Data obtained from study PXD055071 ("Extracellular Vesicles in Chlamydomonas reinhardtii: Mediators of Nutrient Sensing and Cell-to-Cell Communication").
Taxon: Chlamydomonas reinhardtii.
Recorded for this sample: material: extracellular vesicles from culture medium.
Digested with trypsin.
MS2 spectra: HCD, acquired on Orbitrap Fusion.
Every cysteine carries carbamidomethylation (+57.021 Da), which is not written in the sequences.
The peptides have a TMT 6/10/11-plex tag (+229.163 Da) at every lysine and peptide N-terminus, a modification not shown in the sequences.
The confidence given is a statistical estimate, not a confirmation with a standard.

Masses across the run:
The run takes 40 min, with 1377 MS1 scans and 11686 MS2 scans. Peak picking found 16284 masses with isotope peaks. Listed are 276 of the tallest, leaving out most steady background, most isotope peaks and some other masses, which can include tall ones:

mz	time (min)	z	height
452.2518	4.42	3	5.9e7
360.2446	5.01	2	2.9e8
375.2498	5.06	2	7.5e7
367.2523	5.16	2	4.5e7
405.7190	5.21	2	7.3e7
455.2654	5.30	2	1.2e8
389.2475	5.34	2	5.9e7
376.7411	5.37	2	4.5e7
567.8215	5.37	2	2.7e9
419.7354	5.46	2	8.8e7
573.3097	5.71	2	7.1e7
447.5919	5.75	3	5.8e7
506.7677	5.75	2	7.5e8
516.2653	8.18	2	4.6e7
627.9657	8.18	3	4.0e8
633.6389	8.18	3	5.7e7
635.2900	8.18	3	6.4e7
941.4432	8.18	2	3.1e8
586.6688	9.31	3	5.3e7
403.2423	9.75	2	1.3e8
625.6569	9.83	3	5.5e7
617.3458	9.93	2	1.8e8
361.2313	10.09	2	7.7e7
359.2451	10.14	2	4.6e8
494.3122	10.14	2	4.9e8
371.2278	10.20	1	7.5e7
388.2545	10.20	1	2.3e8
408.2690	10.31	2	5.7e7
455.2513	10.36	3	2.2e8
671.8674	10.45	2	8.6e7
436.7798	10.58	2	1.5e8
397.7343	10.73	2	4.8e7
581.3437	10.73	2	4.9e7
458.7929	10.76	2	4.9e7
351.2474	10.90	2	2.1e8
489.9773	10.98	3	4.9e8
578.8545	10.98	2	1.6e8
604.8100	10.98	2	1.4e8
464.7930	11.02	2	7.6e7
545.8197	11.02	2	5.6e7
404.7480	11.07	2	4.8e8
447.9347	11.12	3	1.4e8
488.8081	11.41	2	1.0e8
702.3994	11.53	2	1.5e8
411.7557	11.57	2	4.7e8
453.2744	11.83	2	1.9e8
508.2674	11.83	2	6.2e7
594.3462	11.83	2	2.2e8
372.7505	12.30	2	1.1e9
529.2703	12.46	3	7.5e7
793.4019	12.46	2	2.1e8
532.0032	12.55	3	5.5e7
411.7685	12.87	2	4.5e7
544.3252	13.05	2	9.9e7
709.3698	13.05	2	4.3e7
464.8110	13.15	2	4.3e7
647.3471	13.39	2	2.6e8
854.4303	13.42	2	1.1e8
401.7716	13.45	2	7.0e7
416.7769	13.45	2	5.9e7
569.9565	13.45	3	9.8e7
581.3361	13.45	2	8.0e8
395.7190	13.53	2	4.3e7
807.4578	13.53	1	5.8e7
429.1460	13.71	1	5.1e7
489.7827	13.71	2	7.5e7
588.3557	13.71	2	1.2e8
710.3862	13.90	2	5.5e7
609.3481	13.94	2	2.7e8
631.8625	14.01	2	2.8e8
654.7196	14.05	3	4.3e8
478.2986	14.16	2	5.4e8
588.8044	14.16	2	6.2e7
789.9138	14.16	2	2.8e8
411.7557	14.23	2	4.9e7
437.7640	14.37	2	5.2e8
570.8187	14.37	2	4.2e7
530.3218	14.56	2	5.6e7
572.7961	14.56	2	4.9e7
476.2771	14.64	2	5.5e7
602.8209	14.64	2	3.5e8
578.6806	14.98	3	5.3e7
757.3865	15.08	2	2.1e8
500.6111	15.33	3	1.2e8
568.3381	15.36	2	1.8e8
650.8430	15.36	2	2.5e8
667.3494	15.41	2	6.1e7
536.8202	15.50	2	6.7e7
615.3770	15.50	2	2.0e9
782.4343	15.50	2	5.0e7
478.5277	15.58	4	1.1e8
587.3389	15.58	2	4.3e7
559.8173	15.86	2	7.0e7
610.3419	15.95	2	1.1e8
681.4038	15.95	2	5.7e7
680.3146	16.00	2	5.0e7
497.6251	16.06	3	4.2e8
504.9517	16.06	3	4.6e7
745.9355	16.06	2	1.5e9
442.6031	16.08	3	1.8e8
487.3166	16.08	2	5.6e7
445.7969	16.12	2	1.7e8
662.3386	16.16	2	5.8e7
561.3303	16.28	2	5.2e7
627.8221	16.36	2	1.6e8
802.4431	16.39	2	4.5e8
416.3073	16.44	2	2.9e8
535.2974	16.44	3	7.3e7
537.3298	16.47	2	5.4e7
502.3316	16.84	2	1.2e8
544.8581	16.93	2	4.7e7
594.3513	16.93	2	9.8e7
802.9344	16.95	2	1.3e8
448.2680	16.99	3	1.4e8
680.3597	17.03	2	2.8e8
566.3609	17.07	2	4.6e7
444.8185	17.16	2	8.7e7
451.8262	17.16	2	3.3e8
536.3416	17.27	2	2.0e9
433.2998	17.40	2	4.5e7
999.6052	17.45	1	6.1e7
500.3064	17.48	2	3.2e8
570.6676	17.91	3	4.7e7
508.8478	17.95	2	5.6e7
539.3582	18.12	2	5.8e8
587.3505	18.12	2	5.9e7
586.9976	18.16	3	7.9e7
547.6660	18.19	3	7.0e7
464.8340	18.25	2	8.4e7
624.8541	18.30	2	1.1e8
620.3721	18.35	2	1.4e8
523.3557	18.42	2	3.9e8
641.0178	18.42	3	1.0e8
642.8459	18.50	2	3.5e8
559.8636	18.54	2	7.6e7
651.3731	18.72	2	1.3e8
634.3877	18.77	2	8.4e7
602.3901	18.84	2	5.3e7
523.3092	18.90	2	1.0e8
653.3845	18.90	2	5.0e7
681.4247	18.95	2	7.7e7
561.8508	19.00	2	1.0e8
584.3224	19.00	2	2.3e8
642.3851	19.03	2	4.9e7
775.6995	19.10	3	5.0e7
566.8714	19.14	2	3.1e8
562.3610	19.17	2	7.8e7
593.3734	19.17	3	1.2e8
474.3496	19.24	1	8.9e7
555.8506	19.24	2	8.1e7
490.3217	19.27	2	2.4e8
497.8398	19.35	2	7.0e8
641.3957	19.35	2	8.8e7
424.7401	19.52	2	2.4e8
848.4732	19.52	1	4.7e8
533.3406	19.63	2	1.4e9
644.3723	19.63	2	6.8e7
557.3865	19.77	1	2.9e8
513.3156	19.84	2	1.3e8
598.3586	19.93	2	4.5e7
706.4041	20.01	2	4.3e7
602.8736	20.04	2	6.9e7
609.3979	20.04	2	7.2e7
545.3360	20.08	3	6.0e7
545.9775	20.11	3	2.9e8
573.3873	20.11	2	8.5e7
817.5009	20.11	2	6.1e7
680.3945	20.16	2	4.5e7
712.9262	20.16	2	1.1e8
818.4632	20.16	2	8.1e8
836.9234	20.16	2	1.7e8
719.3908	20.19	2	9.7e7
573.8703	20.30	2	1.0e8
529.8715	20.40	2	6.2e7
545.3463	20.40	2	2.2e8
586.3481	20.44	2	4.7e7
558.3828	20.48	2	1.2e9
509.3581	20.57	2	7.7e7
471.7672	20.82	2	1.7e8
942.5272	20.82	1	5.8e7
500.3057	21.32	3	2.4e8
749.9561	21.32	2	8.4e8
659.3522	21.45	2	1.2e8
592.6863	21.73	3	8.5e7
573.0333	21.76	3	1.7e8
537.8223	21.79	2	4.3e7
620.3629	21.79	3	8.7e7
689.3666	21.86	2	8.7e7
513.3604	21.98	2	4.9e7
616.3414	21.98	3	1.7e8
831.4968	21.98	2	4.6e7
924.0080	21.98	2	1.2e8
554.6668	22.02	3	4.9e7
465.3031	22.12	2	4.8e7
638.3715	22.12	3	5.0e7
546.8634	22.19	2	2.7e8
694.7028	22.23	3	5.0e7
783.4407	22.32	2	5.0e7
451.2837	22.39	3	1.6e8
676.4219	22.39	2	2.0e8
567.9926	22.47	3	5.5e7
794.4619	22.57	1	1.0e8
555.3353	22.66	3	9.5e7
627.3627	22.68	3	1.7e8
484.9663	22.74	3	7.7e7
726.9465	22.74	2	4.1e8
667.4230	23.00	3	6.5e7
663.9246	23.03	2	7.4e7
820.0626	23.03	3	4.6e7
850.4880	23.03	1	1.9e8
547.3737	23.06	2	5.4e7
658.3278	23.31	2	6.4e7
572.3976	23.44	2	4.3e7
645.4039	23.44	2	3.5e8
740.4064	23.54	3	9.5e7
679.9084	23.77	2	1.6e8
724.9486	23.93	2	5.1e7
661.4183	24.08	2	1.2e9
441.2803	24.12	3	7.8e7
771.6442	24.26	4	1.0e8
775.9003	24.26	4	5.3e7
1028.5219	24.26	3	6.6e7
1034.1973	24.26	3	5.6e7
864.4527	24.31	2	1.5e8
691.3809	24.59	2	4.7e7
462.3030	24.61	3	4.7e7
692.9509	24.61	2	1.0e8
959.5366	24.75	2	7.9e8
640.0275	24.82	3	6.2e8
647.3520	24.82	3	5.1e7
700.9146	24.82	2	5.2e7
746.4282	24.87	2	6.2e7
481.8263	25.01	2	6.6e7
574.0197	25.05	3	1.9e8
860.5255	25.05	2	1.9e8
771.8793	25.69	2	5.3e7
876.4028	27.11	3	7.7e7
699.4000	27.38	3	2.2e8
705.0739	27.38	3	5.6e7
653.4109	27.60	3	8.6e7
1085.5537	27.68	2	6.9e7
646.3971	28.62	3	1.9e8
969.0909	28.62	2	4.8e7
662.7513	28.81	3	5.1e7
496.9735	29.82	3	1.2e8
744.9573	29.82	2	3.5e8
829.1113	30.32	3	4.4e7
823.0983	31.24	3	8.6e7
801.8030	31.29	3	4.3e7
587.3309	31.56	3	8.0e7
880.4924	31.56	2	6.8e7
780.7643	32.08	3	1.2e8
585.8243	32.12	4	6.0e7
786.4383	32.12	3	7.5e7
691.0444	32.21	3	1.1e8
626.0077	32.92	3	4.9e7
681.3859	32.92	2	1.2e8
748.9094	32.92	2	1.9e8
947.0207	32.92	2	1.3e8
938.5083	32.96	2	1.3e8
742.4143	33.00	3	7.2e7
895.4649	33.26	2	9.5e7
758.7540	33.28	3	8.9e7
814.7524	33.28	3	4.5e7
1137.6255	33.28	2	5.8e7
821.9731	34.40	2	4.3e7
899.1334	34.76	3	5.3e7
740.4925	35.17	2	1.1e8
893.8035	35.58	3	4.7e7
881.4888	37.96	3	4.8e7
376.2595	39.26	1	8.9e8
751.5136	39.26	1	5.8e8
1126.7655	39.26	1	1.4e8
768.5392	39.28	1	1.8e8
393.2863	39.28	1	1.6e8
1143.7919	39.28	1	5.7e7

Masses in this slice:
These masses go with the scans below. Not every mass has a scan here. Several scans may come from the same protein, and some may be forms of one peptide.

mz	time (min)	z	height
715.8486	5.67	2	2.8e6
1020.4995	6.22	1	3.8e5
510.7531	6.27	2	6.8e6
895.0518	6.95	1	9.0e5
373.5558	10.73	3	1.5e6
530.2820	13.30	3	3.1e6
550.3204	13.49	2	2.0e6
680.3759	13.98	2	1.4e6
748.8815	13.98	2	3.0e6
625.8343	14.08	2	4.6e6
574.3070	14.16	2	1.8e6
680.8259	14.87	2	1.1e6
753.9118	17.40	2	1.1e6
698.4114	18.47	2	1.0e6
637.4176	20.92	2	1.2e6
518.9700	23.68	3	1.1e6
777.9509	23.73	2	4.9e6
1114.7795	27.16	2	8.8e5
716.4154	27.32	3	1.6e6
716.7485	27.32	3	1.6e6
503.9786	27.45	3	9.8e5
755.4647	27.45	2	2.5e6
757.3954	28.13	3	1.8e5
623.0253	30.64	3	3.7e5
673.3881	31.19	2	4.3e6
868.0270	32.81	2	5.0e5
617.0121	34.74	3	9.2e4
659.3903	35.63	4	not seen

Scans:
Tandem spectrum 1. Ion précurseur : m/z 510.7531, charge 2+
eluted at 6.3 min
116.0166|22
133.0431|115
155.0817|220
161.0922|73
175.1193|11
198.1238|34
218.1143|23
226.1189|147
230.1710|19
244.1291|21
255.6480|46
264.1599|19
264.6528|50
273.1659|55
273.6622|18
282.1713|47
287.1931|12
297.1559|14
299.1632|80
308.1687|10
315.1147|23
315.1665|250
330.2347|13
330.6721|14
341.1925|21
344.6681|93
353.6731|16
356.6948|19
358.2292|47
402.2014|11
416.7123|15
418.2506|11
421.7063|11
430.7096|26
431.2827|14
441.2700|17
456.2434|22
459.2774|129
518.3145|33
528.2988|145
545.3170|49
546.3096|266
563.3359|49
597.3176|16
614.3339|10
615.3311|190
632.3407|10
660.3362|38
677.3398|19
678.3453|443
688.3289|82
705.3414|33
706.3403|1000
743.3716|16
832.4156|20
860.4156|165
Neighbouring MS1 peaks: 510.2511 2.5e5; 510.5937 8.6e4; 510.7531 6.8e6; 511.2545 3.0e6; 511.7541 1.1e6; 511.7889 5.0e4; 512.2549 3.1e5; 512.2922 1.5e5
Peak annotations: 133.0431 imm C(cam); 155.0817 internal-PG; 161.0922 y2; 218.1143 y3; 226.1189 internal-PGA; 230.1710 intact tag; 287.1931 b1; 297.1559 y4-H2O; 315.1147 internal-CPG; 315.1665 y4; 330.2347 a2; 358.2292 b2; 431.2827 a3; 441.2700 b3-H2O; 459.2774 b3; 518.3145 a4; 528.2988 b4-H2O; 546.3096 b4; 678.3453 a5; 688.3289 b5-H2O; 706.3403 b5; 832.4156 a7; 860.4156 b7
Possible identities:
* GATSCPGAA (prob. 0.99)
Source protein: C-type lectin domain-containing protein (CHLRE_16g658800v5, A0A2K3CTD2)

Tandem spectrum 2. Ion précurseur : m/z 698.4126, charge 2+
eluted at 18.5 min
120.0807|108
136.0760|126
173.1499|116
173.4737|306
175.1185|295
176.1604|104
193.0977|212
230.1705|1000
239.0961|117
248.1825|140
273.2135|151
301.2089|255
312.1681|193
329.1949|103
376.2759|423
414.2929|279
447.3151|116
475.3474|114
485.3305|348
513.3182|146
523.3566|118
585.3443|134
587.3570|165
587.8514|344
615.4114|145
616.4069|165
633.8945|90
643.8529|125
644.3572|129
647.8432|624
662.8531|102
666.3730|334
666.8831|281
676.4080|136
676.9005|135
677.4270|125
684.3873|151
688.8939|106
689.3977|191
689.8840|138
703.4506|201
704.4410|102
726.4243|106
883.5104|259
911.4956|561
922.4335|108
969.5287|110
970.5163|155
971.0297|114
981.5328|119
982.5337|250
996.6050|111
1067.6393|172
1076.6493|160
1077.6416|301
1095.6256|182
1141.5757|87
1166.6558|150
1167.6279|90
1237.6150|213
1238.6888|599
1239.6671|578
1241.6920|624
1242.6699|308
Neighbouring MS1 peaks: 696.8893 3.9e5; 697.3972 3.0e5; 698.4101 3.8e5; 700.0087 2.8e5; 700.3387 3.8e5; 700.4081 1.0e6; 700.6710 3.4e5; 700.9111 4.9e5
Peak annotations: 175.1185 y1; 230.1705 intact tag; 273.2135 a1; 301.2089 b1; 312.1681 y3-NH3; 329.1949 y3; 414.2929 b2; 485.3305 b3; 513.3182 y5; 689.3977 precursor-H2O++; 883.5104 b7; 911.4956 y9; 982.5337 y10; 996.6050 b8; 1067.6393 b9; 1095.6256 y11
Possible identities:
* ALAPTAELAPGR (prob. 0.99)
Source protein: tRNA ligase phosphodiesterase domain-containing protein (CHLRE_07g352800v5, A0A2K3DLH3)

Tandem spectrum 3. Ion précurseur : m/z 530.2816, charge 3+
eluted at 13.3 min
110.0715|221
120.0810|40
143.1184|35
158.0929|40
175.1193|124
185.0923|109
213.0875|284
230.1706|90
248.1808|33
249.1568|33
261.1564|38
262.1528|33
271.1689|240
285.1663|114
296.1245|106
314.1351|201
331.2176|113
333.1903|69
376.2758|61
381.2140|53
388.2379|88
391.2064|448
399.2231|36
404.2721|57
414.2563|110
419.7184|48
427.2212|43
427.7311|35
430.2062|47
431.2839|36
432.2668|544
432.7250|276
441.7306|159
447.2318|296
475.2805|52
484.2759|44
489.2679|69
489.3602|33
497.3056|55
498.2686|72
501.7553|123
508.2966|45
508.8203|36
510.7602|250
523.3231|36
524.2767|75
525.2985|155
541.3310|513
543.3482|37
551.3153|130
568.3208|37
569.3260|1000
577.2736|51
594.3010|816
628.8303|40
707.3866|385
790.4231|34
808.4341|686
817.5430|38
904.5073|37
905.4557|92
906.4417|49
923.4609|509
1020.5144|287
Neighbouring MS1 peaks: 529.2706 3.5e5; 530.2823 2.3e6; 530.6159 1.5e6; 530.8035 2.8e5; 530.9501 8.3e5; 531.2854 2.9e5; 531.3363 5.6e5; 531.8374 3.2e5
Peak annotations: 110.0715 imm H; 120.0810 imm F; 158.0929 y1-NH3; 175.1193 y1; 185.0923 internal-PD-CO; 213.0875 internal-PD; 230.1706 intact tag; 262.1528 y2; 285.1663 b3++; 296.1245 internal-PDT-H2O; 314.1351 internal-PDT; 331.2176 b1; 333.1903 y3; 391.2064 b5++; 404.2721 a2; 414.2563 b2-H2O; 427.2212 internal-PDTL; 430.2062 y4-NH3; 432.2668 b2; 432.7250 b6-H2O++; 441.7306 b6++; 447.2318 y4; 489.2679 b7-H2O++; 498.2686 b7++; 501.7553 y9-H2O++; 510.7602 y9++; 524.2767 precursor-H2O+++; 541.3310 a3; 551.3153 b3-H2O; 569.3260 b3; 577.2736 y5-NH3; 594.3010 y5; 628.8303 b9++; 707.3866 y6; 790.4231 y7-H2O; 808.4341 y7; 905.4557 y8-H2O; 906.4417 y8-NH3; 923.4609 y8; 1020.5144 y9
Possible identities:
* TTHPDTLFNASR (prob. 0.99)
Source protein: Intraflagellar transport protein 122 homolog (IFT122, H9CTG6)

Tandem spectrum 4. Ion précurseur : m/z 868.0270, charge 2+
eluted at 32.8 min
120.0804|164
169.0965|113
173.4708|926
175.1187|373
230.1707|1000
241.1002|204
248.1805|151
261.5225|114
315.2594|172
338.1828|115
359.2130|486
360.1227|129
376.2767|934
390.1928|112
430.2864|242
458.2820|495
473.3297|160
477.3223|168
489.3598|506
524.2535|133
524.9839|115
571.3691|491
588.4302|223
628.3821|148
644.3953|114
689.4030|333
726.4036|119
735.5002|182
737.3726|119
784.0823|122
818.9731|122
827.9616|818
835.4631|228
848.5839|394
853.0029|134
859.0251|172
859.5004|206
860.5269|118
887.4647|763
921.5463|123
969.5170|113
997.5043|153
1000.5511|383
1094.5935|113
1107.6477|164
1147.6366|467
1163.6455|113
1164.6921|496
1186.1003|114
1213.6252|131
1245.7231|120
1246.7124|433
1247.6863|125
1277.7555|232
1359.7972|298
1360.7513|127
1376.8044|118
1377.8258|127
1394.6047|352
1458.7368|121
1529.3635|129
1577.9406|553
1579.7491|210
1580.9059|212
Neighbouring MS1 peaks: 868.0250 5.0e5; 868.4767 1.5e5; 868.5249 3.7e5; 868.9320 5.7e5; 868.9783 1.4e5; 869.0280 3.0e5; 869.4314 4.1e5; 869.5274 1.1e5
Peak annotations: 120.0804 imm F; 230.1707 intact tag; 359.2130 b1; 376.2767 y1; 430.2864 a2; 458.2820 b2; 489.3598 y2; 571.3691 b3; 588.4302 y3; 628.3821 b4; 735.5002 y4; 848.5839 y5; 859.0251 precursor-H2O++; 859.5004 precursor-NH3++; 887.4647 b7; 1000.5511 b8; 1107.6477 y8; 1147.6366 b9; 1164.6921 y9; 1246.7124 b10; 1277.7555 y10; 1359.7972 b11
Possible identities:
* EVLGSGDIFVIK (prob. 0.99)
Source protein: PUA domain-containing protein (CHLRE_17g705850v5, A0A2K3CPA9)

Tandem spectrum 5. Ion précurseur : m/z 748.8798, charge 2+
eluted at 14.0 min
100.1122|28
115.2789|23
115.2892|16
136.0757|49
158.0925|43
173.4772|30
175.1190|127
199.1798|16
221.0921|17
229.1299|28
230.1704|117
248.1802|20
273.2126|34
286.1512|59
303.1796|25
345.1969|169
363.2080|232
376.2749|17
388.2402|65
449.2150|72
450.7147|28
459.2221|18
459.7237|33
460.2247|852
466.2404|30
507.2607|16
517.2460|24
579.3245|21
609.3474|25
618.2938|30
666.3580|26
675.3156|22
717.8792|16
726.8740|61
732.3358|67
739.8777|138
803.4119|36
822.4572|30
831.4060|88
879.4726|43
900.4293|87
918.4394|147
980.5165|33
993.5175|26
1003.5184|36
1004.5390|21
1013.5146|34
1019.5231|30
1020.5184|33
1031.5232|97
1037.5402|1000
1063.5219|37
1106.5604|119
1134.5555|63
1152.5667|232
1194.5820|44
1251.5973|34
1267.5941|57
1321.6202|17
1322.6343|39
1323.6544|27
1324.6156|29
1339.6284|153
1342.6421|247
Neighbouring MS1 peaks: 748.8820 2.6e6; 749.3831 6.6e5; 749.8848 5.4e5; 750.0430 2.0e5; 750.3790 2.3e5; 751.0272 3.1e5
Peak annotations: 136.0757 imm Y; 158.0925 y1-NH3; 175.1190 y1; 221.0921 internal-YG; 229.1299 y2-NH3; 230.1704 intact tag; 286.1512 y3-NH3; 303.1796 y3; 345.1969 b1; 449.2150 y4-NH3; 460.2247 b2; 466.2404 y4; 517.2460 b3; 579.3245 y5; 618.2938 b4; 666.3580 y6; 675.3156 b5; 732.3358 b6; 739.8777 precursor-H2O++; 803.4119 a7; 831.4060 b7; 879.4726 y9; 900.4293 b8-H2O; 918.4394 b8; 980.5165 y10; 1013.5146 b9-H2O; 1019.5231 y11-H2O; 1020.5184 y11-NH3; 1031.5232 b9; 1037.5402 y11; 1134.5555 y12-H2O; 1152.5667 y12; 1194.5820 b10; 1251.5973 b11; 1322.6343 b12
Possible identities:
* DN[+0.9840]GTGGVSIYGAR (prob. 0.99)
Source protein: Peptidyl-prolyl cis-trans isomerase (CHLRE_13g588100v5, A8HUU9)

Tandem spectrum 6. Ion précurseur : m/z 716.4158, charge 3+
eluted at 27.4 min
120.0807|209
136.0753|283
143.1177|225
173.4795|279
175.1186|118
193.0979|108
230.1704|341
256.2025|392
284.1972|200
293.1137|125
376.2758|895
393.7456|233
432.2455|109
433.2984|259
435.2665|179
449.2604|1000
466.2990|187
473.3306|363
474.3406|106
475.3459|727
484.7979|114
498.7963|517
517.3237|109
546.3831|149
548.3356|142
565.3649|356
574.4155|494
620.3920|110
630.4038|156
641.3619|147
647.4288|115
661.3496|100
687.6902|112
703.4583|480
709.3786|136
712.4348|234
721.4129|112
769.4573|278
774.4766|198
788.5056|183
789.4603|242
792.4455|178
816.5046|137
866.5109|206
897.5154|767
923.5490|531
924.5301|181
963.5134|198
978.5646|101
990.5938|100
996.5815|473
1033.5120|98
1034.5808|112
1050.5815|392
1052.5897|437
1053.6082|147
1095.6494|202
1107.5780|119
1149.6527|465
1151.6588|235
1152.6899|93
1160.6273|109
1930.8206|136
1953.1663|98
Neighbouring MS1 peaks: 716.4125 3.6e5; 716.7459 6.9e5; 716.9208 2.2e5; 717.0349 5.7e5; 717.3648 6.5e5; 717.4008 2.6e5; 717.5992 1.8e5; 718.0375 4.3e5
Peak annotations: 120.0807 imm F; 136.0753 imm Y; 230.1704 intact tag; 293.1137 internal-YE; 376.2758 y1; 449.2604 b6++; 466.2990 b2; 475.3459 y2; 498.7963 b7++; 548.3356 b8++; 565.3649 b3; 574.4155 y3; 641.3619 b10++; 703.4583 y4; 712.4348 b4; 769.4573 b5; 866.5109 y5; 897.5154 b6; 923.5490 y6; 978.5646 b7-H2O; 996.5815 b7; 1034.5808 y7-H2O; 1052.5897 y7; 1095.6494 b8; 1151.6588 y8
Possible identities:
* HVVFGQVVEGYEVVK (prob. 0.99)
Source protein: Peptidyl-prolyl cis-trans isomerase (CHLRE_13g588100v5, A8HUU9)

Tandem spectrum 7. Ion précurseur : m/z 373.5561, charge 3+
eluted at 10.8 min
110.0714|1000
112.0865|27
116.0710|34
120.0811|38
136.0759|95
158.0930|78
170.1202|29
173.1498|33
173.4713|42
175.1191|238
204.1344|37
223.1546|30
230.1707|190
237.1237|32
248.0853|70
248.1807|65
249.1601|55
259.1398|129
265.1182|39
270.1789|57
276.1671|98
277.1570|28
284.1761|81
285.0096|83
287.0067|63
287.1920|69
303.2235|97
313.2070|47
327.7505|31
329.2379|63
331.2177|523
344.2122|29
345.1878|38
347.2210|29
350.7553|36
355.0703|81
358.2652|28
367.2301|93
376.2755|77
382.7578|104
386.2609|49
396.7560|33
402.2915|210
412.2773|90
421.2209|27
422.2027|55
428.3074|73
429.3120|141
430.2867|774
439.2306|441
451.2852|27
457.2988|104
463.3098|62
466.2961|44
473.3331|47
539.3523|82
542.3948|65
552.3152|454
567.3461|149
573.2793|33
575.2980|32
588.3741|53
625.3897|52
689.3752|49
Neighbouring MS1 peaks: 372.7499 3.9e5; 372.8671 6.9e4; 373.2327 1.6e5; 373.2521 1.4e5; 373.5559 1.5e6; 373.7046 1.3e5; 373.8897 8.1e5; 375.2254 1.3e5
Peak annotations: 110.0714 imm H; 112.0865 imm R-NH3; 136.0759 imm Y; 158.0930 y1-NH3; 175.1191 y1; 230.1707 intact tag; 237.1237 internal-YT-CO; 249.1601 internal-LY-CO; 259.1398 y2-NH3; 265.1182 internal-YT; 276.1671 y2; 277.1570 internal-LY; 284.1761 b3++; 303.2235 a1; 331.2177 b1; 345.1878 y5++; 402.2915 a2; 412.2773 b2-H2O; 421.2209 y3-H2O; 422.2027 y3-NH3; 430.2867 b2; 439.2306 y3; 539.3523 a3; 552.3152 y4; 567.3461 b3; 689.3752 y5
Possible identities:
* TVHLYTR (prob. 0.99)
Source protein: Intraflagellar transport protein 122 homolog (IFT122, H9CTG6)

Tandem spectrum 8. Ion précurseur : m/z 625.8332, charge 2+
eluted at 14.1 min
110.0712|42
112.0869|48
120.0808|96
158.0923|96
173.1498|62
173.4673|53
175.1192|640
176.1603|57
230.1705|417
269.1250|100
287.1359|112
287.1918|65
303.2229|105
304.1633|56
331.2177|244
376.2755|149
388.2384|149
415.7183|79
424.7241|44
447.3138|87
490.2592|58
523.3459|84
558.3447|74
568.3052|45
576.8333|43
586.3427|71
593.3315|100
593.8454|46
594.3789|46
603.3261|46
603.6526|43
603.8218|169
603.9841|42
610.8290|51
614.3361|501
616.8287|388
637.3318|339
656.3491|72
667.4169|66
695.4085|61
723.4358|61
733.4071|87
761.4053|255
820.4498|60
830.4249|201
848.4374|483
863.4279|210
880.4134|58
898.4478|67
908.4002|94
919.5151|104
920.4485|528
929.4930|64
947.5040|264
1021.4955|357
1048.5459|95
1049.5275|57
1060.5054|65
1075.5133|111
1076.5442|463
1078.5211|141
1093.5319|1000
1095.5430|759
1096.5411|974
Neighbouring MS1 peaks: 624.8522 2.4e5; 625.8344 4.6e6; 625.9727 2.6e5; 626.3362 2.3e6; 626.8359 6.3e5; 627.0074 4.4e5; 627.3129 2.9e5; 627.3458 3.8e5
Peak annotations: 112.0869 imm R-NH3; 120.0808 imm F; 158.0923 y1-NH3; 175.1192 y1; 230.1705 intact tag; 287.1359 y2-NH3; 303.2229 a1; 304.1633 y2; 331.2177 b1; 388.2384 b2; 490.2592 y4; 586.3427 a4; 614.3361 b4; 616.8287 precursor-H2O++; 637.3318 y5; 733.4071 a5; 761.4053 b5; 830.4249 b6-H2O; 848.4374 b6; 863.4279 y7; 919.5151 a7; 920.4485 y8; 929.4930 b7-H2O; 947.5040 b7; 1048.5459 a8; 1076.5442 b8
Possible identities:
* TGPEFSVER (prob. 0.99)
Source protein: CREG-like beta-barrel domain-containing protein (CHLRE_12g520200v5, A8J605)

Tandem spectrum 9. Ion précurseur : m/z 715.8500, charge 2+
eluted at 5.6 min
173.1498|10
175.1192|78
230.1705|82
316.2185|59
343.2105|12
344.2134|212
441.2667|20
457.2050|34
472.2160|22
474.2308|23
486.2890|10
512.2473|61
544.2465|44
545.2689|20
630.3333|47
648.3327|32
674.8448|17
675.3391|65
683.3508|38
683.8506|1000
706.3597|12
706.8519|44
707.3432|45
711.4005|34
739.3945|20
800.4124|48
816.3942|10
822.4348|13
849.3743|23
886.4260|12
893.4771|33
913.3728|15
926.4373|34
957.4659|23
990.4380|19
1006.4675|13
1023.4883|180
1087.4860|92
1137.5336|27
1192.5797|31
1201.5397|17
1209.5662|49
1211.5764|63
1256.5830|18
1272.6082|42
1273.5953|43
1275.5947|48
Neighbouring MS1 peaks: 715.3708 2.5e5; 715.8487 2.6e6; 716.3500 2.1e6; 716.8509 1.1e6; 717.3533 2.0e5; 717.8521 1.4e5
Peak annotations: 175.1192 y1; 230.1705 intact tag; 316.2185 a1; 344.2134 b1; 441.2667 b2; 457.2050 y4-NH3; 474.2308 y4; 512.2473 y10-CH4SO++; 544.2465 y10++; 545.2689 y5; 683.8506 precursor-CH4SO++; 707.3432 precursor-NH3++; 711.4005 a5; 739.3945 b5; 822.4348 b6-CH4SO; 886.4260 b6; 926.4373 y9-CH4SO; 957.4659 b7; 990.4380 y9; 1023.4883 y10-CH4SO; 1087.4860 y10; 1192.5797 b10-CH4SO; 1256.5830 b10
Possible identities:
* NPPSNM[+15.9949]APSDR (prob. 0.99)
Source protein: Intraflagellar transport protein 122 homolog (IFT122, H9CTG6)

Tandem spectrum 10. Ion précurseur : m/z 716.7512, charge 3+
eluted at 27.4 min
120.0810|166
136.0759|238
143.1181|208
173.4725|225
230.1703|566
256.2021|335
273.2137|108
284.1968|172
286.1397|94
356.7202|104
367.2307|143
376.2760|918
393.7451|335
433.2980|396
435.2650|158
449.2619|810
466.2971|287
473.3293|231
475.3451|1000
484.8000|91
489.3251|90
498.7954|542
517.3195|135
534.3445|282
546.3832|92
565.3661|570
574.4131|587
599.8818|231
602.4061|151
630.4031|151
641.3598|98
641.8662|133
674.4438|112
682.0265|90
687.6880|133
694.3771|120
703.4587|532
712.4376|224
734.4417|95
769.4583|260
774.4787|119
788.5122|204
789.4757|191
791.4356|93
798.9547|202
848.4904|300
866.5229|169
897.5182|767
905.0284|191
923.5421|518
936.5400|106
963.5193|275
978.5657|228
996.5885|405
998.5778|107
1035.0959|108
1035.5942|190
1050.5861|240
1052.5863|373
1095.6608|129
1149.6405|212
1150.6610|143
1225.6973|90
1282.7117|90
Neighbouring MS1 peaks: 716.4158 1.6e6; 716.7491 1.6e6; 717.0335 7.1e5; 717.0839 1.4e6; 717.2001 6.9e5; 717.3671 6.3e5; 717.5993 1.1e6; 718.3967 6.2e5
Peak annotations: 120.0810 imm F; 136.0759 imm Y; 230.1703 intact tag; 286.1397 internal-VEG; 356.7202 b4++; 367.2307 b1; 376.2760 y1; 449.2619 b6++; 466.2971 b2; 475.3451 y2; 498.7954 b7++; 565.3661 b3; 574.4131 y3; 641.3598 b10++; 641.8662 b10++ iso1; 703.4587 y4; 712.4376 b4; 769.4583 b5; 866.5229 y5; 897.5182 b6; 923.5421 y6; 978.5657 b7-H2O; 996.5885 b7; 1052.5863 y7; 1095.6608 b8
Possible identities:
* HVVFGQVVEGYEVVK with an M+1 precursor (prob. 0.99)
Source protein: Peptidyl-prolyl cis-trans isomerase (CHLRE_13g588100v5, A8HUU9)

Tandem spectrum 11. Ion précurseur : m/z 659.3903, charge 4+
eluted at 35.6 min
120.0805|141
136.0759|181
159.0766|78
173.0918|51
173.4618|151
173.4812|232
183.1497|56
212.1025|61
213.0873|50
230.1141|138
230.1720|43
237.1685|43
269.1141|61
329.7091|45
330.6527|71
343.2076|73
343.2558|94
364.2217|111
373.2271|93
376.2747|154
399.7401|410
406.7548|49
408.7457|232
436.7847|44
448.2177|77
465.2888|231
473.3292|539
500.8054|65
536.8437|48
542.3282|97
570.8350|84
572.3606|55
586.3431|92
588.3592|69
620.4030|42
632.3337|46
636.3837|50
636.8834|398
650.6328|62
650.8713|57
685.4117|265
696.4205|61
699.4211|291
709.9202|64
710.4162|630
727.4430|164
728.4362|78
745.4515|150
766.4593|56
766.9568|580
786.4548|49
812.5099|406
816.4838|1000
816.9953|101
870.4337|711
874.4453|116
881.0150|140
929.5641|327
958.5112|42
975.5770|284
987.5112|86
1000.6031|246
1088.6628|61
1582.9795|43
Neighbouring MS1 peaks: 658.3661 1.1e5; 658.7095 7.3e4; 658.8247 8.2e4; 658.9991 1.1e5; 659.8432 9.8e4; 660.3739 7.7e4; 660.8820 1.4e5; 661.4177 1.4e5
Peak annotations: nothing assigned
Possible identities: unknown

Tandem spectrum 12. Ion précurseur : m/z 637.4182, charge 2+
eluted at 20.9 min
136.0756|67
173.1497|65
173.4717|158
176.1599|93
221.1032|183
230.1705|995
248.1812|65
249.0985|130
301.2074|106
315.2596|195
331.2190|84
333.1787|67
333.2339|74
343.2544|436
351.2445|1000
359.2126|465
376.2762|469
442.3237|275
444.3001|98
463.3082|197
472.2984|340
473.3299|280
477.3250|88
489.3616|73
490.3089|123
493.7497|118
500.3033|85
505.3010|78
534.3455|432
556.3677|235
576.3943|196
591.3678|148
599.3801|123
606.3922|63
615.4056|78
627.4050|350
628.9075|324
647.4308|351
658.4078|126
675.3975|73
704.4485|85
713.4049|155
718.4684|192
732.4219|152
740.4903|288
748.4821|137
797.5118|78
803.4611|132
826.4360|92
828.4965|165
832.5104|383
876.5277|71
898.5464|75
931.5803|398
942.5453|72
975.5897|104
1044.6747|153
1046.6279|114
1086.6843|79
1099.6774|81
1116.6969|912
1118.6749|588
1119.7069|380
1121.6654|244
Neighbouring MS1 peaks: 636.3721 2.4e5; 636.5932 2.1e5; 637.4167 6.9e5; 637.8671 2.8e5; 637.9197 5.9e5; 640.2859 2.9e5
Peak annotations: 230.1705 intact tag; 315.2596 a1; 343.2544 b1; 376.2762 y1; 442.3237 b2; 477.3250 y2; 534.3455 y3; 556.3677 b3; 627.4050 b4; 628.9075 precursor-NH3++; 647.4308 y4; 718.4684 y5; 740.4903 b5; 797.5118 b6; 832.5104 y6; 931.5803 y7
Possible identities:
* LVNAIGTK (prob. 0.99)
Source protein: Starch synthase, chloroplastic/amyloplastic (CHLRE_17g721500v5, A0A2K3CQC6)

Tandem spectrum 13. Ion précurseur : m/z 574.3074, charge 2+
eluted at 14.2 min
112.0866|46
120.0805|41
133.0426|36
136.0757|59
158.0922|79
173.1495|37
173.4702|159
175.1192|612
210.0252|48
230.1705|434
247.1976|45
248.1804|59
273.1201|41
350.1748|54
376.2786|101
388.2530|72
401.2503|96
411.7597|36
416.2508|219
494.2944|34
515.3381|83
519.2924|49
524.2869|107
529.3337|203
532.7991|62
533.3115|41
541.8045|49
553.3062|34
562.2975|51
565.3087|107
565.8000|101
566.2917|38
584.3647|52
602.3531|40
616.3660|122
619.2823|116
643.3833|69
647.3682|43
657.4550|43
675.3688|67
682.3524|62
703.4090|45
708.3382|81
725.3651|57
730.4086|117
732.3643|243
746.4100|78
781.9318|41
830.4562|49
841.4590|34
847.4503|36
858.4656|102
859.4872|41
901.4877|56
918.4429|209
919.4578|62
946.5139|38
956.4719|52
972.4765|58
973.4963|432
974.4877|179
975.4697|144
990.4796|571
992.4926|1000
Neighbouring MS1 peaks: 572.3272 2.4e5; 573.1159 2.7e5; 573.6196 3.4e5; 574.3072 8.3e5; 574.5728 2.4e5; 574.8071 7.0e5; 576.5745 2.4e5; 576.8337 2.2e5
Peak annotations: 112.0866 imm R-NH3; 158.0922 y1-NH3; 175.1192 y1; 230.1705 intact tag; 273.1201 y2-NH3; 388.2530 a1; 416.2508 b1; 529.3337 b2; 616.3660 b3; 619.2823 y5; 730.4086 b4; 732.3643 y6; 858.4656 b5; 956.4719 b6-NH3; 973.4963 b6
Possible identities:
* WLSNQDR (prob. 0.80)
Source protein: Intraflagellar transport protein 122 homolog (IFT122, H9CTG6), if the peptide is right

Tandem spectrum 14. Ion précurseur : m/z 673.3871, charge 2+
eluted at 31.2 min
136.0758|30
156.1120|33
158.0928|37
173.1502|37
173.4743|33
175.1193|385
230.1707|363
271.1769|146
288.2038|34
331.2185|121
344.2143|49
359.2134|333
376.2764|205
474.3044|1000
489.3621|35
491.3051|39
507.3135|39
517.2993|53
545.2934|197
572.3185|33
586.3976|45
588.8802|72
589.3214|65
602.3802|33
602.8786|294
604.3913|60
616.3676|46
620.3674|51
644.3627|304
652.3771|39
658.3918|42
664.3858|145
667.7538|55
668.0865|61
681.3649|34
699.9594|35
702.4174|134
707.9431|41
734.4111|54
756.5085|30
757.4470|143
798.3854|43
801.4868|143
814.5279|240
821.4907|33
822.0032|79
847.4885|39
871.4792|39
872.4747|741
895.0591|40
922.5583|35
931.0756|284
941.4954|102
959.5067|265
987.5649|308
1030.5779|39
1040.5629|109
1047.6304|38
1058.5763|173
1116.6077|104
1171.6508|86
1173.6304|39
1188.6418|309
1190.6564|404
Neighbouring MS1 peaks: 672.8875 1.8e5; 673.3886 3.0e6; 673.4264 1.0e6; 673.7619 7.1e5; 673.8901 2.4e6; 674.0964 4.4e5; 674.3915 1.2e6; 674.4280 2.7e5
Peak annotations: 158.0928 y1-NH3; 175.1193 y1; 230.1707 intact tag; 271.1769 y2-NH3; 288.2038 y2; 331.2185 a1; 359.2134 b1; 474.3044 y4; 517.2993 a2; 545.2934 b2; 616.3676 a3; 644.3627 b3; 664.3858 precursor-H2O++; 702.4174 y6; 757.4470 b4; 801.4868 y7; 872.4747 b5; 941.4954 b6-H2O; 959.5067 b6; 987.5649 y8; 1030.5779 a7; 1040.5629 b7-H2O; 1058.5763 b7; 1171.6508 b8
Possible identities:
* EWVLDSVIR (prob. 0.99)
Source protein: Intraflagellar transport protein 122 homolog (IFT122, H9CTG6)

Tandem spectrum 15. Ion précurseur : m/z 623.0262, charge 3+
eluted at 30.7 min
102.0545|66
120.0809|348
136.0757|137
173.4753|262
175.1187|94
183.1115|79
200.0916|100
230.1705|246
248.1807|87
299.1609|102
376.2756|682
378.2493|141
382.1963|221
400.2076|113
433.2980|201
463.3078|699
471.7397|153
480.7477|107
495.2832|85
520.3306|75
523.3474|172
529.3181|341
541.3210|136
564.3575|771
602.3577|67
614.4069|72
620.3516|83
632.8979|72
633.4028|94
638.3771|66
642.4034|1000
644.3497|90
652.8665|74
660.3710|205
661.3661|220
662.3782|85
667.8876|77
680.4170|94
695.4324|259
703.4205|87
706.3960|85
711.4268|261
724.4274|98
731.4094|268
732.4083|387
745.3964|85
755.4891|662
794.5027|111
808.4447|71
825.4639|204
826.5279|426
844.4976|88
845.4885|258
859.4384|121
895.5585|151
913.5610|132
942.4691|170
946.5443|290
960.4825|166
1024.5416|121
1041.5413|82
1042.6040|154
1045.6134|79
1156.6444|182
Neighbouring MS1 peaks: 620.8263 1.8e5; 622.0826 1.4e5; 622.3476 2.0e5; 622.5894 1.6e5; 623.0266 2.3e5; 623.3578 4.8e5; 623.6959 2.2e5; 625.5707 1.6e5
Peak annotations: 102.0545 imm E; 120.0809 imm F; 230.1705 intact tag; 376.2756 y1; 463.3078 y2; 529.3181 b3; 564.3575 y3; 614.4069 a4; 642.4034 b4; 661.3661 y10-NH3++; 711.4268 y4; 755.4891 b5; 808.4447 y5-NH3; 825.4639 y5; 826.5279 b6; 895.5585 b7-H2O; 913.5610 b7; 1041.5413 y7; 1042.6040 b8; 1156.6444 b9
Possible identities:
* GLELIASENFTSK (prob. 0.99)
Source protein: Serine hydroxymethyltransferase (CHLRE_09g411900v5, A8J4R9)

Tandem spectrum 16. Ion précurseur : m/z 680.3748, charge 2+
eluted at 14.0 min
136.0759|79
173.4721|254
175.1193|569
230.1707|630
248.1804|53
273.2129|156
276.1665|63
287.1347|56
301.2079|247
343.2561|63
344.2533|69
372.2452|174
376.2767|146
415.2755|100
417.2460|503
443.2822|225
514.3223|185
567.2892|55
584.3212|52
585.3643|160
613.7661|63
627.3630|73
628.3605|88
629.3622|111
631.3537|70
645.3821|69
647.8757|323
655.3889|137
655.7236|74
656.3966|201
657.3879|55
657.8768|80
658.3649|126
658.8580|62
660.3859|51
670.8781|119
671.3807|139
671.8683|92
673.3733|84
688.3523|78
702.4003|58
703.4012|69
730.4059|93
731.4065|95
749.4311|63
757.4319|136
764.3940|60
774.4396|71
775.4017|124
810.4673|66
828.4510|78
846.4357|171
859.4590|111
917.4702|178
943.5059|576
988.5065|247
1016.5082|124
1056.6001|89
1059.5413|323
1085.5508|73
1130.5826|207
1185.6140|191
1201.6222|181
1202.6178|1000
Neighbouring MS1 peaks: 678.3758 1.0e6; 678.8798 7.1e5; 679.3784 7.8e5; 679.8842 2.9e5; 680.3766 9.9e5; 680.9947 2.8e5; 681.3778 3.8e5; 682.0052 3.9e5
Peak annotations: 175.1193 y1; 230.1707 intact tag; 273.2129 a1; 287.1347 y2-NH3; 301.2079 b1; 344.2533 a2; 372.2452 b2; 417.2460 y3; 443.2822 b3; 514.3223 b4; 585.3643 b5; 656.3966 b6; 671.3807 precursor-H2O++; 671.8683 precursor-NH3++; 757.4319 b7; 775.4017 y7; 810.4673 b8-H2O; 846.4357 y8; 917.4702 y9; 943.5059 b9; 988.5065 y10; 1056.6001 b10; 1059.5413 y11; 1185.6140 b11
Possible identities:
* AAAAAATADLER (prob. 0.99)
Source protein: Uncharacterized protein (CHLRE_12g500400v5, A0A2K3D3B3)

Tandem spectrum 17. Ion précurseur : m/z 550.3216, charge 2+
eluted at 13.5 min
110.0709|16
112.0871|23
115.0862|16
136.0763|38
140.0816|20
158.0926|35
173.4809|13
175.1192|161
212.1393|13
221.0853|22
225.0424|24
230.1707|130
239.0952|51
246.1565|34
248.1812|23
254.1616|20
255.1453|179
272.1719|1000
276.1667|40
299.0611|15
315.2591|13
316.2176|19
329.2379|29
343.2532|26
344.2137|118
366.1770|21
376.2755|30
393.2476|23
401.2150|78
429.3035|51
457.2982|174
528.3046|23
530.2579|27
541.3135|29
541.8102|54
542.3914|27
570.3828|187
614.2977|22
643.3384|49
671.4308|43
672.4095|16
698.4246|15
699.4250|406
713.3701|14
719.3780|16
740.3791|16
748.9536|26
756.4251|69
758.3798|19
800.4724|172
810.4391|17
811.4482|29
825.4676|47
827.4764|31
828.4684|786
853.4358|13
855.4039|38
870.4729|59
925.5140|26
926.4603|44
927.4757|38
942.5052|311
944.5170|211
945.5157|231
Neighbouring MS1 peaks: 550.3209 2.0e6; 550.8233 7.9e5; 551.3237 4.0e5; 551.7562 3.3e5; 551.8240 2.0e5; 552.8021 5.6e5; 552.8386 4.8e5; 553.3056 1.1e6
Peak annotations: 112.0871 imm R-NH3; 158.0926 y1-NH3; 175.1192 y1; 230.1707 intact tag; 254.1616 y2-H2O; 255.1453 y2-NH3; 272.1719 y2; 316.2176 a1; 344.2137 b1; 401.2150 y3; 429.3035 a2; 457.2982 b2; 530.2579 y4; 541.3135 precursor-H2O++; 541.8102 precursor-NH3++; 542.3914 a3; 570.3828 b3; 643.3384 y5; 671.4308 a4; 699.4250 b4; 756.4251 y6; 800.4724 a5; 811.4482 b5-NH3; 828.4684 b5; 925.5140 b6
Possible identities:
* NLIEEPR (prob. 0.99)
Source protein: CREG-like beta-barrel domain-containing protein (CHLRE_12g520200v5, A8J605)

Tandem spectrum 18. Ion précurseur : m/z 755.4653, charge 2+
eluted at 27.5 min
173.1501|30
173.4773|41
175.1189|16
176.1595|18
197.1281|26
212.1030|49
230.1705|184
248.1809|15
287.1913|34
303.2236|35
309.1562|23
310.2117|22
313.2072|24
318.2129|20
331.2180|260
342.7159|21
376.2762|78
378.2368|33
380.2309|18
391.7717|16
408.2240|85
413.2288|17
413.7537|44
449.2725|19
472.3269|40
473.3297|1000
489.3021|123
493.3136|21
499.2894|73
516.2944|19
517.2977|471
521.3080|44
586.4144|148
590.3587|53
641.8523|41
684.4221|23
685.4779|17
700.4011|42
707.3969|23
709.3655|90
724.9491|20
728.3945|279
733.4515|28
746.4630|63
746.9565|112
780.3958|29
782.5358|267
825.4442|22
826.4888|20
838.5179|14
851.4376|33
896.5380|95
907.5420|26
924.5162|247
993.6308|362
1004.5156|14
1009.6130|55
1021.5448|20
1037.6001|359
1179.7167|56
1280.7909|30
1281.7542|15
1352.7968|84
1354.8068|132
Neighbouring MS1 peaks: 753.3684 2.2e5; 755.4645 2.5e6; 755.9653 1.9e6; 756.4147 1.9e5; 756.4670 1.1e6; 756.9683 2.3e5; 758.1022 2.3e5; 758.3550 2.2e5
Peak annotations: 197.1281 internal-PV; 212.1030 internal-PN; 230.1705 intact tag; 303.2236 a1; 309.1562 internal-PNP; 310.2117 internal-PVI; 331.2180 b1; 376.2762 y1; 391.7717 y5++; 408.2240 internal-PNPV; 473.3297 y2; 489.3021 a2; 499.2894 b2-H2O; 517.2977 b2; 521.3080 internal-PNPVI; 586.4144 y3; 590.3587 y8++; 685.4779 y4; 700.4011 a4; 728.3945 b4; 746.4630 precursor-H2O++; 746.9565 precursor-NH3++; 782.5358 y5; 825.4442 b5; 924.5162 b6; 993.6308 y7; 1037.6001 b7; 1179.7167 y8
Possible identities:
* TWPNPVIPK (prob. 0.99)
Source protein: Intraflagellar transport protein 122 homolog (IFT122, H9CTG6)

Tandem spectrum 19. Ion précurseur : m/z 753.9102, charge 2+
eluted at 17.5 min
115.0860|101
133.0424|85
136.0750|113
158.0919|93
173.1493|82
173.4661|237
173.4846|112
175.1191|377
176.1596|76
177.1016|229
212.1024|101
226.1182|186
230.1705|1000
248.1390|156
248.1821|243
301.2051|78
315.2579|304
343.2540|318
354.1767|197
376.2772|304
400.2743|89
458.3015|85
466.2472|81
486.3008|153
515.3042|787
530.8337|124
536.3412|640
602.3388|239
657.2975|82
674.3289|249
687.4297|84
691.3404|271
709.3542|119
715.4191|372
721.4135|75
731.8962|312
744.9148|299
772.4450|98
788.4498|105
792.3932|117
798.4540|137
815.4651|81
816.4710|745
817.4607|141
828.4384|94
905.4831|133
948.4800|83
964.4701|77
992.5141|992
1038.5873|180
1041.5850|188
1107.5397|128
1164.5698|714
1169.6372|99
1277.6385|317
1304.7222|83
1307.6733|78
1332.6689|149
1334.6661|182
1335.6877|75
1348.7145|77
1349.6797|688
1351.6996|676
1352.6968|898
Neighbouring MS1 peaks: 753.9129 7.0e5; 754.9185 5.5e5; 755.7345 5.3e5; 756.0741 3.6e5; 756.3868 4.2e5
Peak annotations: 136.0750 imm Y; 158.0919 y1-NH3; 175.1191 y1; 226.1182 internal-PQ; 230.1705 intact tag; 315.2579 a1; 343.2540 b1; 354.1767 internal-PQQ; 400.2743 b2; 466.2472 y3; 515.3042 b3; 602.3388 b4; 674.3289 y5-NH3; 691.3404 y5; 715.4191 b5; 744.9148 precursor-H2O++; 792.3932 y6; 798.4540 b6-H2O; 816.4710 b6; 905.4831 y7; 992.5141 y8; 1041.5850 b8; 1107.5397 y9; 1164.5698 y10; 1169.6372 b9
Possible identities:
* IGDSLTPQQYR (prob. 0.99)
Source protein: 4-hydroxyphenylpyruvate dioxygenase (CHLRE_09g398993v5, A0A2K3DET7)

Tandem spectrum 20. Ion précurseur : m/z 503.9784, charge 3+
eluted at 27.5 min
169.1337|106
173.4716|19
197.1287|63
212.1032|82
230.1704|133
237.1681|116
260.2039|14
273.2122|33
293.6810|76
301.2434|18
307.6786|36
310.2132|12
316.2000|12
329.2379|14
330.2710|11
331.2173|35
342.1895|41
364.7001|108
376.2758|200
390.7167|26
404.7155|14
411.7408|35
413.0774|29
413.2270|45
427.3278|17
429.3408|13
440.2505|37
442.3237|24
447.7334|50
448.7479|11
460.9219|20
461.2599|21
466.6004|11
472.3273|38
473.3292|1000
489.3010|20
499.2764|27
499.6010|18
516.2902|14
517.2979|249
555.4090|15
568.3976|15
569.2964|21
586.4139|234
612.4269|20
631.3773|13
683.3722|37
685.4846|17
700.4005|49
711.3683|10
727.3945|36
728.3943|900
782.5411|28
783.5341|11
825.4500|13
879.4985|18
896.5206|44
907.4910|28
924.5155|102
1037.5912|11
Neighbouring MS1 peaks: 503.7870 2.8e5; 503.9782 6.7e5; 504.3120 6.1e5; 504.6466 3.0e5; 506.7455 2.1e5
Same neutral mass as scan 18, at another charge and at about the same time. Shared peaks include that scan's b5, b6, b7, y1, y2, y3, y4 and y5.
Peak annotations: 169.1337 internal-PV-CO; 197.1287 internal-PV; 212.1032 internal-PN; 230.1704 intact tag; 237.1681 y2++; 310.2132 internal-PVI; 331.2173 b1; 376.2758 y1; 473.3292 y2; 489.3010 a2; 517.2979 b2; 586.4139 y3; 685.4846 y4; 700.4005 a4; 711.3683 b4-NH3; 728.3943 b4; 782.5411 y5; 825.4500 b5; 896.5206 a6; 907.4910 b6-NH3; 924.5155 b6; 1037.5912 b7
Possible identities:
* TWPNPVIPK (prob. 0.99)
Source protein: Intraflagellar transport protein 122 homolog (IFT122, H9CTG6)

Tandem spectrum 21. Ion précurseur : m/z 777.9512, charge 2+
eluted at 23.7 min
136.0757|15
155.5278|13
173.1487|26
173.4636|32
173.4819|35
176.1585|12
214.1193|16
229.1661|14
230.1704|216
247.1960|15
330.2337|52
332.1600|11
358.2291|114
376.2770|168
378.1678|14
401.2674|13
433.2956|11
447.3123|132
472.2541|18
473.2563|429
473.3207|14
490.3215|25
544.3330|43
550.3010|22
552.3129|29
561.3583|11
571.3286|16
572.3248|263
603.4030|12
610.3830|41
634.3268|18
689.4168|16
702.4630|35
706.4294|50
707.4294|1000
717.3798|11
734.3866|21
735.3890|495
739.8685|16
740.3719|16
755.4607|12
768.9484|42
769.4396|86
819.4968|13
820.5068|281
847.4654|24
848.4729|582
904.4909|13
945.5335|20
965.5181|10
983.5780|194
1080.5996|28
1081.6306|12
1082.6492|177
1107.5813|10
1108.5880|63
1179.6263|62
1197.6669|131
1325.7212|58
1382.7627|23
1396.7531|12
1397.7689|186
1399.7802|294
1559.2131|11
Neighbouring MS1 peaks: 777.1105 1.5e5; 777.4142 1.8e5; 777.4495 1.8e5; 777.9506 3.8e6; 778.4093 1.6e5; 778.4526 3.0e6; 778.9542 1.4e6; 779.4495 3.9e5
Peak annotations: 136.0757 imm Y; 230.1704 intact tag; 330.2337 a1; 332.1600 internal-PYA; 358.2291 b1; 376.2770 y1; 378.1678 internal-DVY; 447.3123 y2; 473.2563 b2; 544.3330 a3; 572.3248 b3; 610.3830 y3; 689.4168 y4-H2O; 707.4294 y4; 717.3798 b4-H2O; 735.3890 b4; 768.9484 precursor-H2O++; 769.4396 precursor-NH3++; 820.5068 y5; 848.4729 b5; 945.5335 b6; 983.5780 y6; 1080.5996 a7; 1082.6492 y7; 1108.5880 b7; 1179.6263 b8; 1197.6669 y8
Possible identities:
* QDVYLPYAK (prob. 0.99)
Source protein: Intraflagellar transport protein 122 homolog (IFT122, H9CTG6)

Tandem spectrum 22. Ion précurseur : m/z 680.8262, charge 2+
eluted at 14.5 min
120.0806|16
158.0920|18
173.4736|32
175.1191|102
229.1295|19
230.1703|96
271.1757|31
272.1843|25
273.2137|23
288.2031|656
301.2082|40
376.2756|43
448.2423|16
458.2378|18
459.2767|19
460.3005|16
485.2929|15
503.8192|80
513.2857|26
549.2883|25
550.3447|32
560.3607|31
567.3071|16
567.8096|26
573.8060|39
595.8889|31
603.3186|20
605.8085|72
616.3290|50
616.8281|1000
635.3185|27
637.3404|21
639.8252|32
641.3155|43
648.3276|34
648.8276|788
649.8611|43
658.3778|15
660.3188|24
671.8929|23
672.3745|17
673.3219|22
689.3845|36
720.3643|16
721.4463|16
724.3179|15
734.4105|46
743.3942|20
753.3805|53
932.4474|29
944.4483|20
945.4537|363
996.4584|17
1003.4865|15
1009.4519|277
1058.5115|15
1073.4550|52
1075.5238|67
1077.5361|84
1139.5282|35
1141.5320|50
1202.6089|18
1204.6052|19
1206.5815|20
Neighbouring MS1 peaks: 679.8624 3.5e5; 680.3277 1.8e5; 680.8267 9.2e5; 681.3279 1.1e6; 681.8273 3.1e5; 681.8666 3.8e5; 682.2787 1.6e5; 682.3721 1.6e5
Peak annotations: 120.0806 imm F; 158.0920 y1-NH3; 175.1191 y1; 230.1703 intact tag; 271.1757 y2-NH3; 273.2137 a1; 288.2031 y2; 301.2082 b1; 448.2423 b2; 513.2857 b3-CH4SO; 549.2883 a3; 648.8276 precursor-CH4SO++; 660.3188 b4-CH4SO; 720.3643 y6-CH4SO; 724.3179 b4; 1009.4519 b7-CH4SO; 1073.4550 b7
Possible identities:
* AM[+15.9949]EM[+15.9949]FSDLR (prob. 0.99)
Source protein: Intraflagellar transport protein 122 homolog (IFT122, H9CTG6)

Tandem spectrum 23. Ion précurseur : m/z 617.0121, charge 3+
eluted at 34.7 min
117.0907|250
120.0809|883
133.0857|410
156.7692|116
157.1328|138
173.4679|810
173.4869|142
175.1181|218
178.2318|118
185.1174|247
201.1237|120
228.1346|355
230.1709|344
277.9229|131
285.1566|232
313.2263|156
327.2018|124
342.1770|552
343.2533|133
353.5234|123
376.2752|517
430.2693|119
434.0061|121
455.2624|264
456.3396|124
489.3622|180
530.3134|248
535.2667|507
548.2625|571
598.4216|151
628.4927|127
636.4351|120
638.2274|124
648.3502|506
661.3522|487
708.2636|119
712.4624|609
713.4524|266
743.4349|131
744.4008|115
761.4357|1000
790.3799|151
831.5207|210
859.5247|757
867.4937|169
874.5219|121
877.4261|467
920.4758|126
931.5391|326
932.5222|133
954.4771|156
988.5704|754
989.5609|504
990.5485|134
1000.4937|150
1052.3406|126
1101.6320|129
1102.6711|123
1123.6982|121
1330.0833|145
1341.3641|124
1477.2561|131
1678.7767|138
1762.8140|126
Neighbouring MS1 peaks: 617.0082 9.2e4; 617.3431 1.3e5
Peak annotations: 120.0809 imm F; 175.1181 y1; 228.1346 internal-IGG; 230.1709 intact tag; 327.2018 internal-IGGV; 343.2533 b1; 456.3396 b2; 548.2625 y5; 598.4216 b4; 661.3522 y6; 712.4624 b6; 790.3799 y7; 859.5247 b7; 877.4261 y8
Possible identities:
* IIAAGGFLSEIGGVCR (prob. 0.99)
Source protein: protein-serine/threonine phosphatase (CHLRE_09g410600v5, A8J4N7)

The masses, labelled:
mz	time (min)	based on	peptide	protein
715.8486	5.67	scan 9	NPPSNM[+15.9949]APSDR	IFT122
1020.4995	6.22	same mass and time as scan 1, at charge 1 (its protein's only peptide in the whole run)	GATSCPGAA	C-type lectin domain-containing protein (A0A2K3CTD2) (rests on one peptide)
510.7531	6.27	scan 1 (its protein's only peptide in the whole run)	GATSCPGAA	C-type lectin domain-containing protein (A0A2K3CTD2) (rests on one peptide)
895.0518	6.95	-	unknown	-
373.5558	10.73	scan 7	TVHLYTR	IFT122
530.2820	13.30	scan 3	TTHPDTLFNASR	IFT122
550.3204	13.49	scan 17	NLIEEPR	CREG-like beta-barrel domain-containing protein (A8J605)
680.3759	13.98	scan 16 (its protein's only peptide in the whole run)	AAAAAATADLER	Uncharacterized protein (A0A2K3D3B3) (rests on one peptide)
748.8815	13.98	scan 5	DN[+0.9840]GTGGVSIYGAR	Peptidyl-prolyl cis-trans isomerase (A8HUU9)
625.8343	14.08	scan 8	TGPEFSVER	CREG-like beta-barrel domain-containing protein (A8J605)
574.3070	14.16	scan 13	WLSNQDR (uncertain)	IFT122, if the peptide is right
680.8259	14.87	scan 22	AM[+15.9949]EM[+15.9949]FSDLR	IFT122
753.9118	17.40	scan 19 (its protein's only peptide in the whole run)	IGDSLTPQQYR	4-hydroxyphenylpyruvate dioxygenase (A0A2K3DET7) (rests on one peptide)
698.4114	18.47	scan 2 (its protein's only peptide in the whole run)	ALAPTAELAPGR	tRNA ligase phosphodiesterase domain-containing protein (A0A2K3DLH3) (rests on one peptide)
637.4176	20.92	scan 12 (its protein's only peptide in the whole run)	LVNAIGTK	Starch synthase, chloroplastic/amyloplastic (A0A2K3CQC6) (rests on one peptide)
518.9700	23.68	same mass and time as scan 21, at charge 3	QDVYLPYAK	IFT122
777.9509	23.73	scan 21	QDVYLPYAK	IFT122
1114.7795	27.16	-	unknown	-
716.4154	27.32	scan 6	HVVFGQVVEGYEVVK	Peptidyl-prolyl cis-trans isomerase (A8HUU9)
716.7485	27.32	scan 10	HVVFGQVVEGYEVVK with an M+1 precursor	Peptidyl-prolyl cis-trans isomerase (A8HUU9)
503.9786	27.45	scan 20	TWPNPVIPK	IFT122
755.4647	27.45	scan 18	TWPNPVIPK	IFT122
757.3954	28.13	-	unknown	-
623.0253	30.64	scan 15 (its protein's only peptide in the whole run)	GLELIASENFTSK	Serine hydroxymethyltransferase (A8J4R9) (rests on one peptide)
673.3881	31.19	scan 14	EWVLDSVIR	IFT122
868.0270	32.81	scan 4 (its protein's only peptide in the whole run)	EVLGSGDIFVIK	PUA domain-containing protein (A0A2K3CPA9) (rests on one peptide)
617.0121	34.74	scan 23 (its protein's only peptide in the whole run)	IIAAGGFLSEIGGVCR	protein-serine/threonine phosphatase (A8J4N7) (rests on one peptide)
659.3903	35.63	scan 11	unknown	-

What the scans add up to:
- Scans 3, 7, 9, 14, 18, 20, 21 and 22: 7 peptides of Intraflagellar transport protein 122 homolog (IFT122, H9CTG6). These scans cover residues 244-250, 407-415, 662-670, 808-816, 877-887, 919-930 and 1137-1145 of its 1239 residues. Scan 13 may belong here too.
- Scans 5, 6 and 10: 2 peptides of Peptidyl-prolyl cis-trans isomerase (CHLRE_13g588100v5, A8HUU9). These scans cover residues 104-116 and 160-174 of its 280 residues.
- Scans 8 and 17: 2 peptides of CREG-like beta-barrel domain-containing protein (CHLRE_12g520200v5, A8J605). These scans cover residues 177-183 and 325-333 of its 370 residues.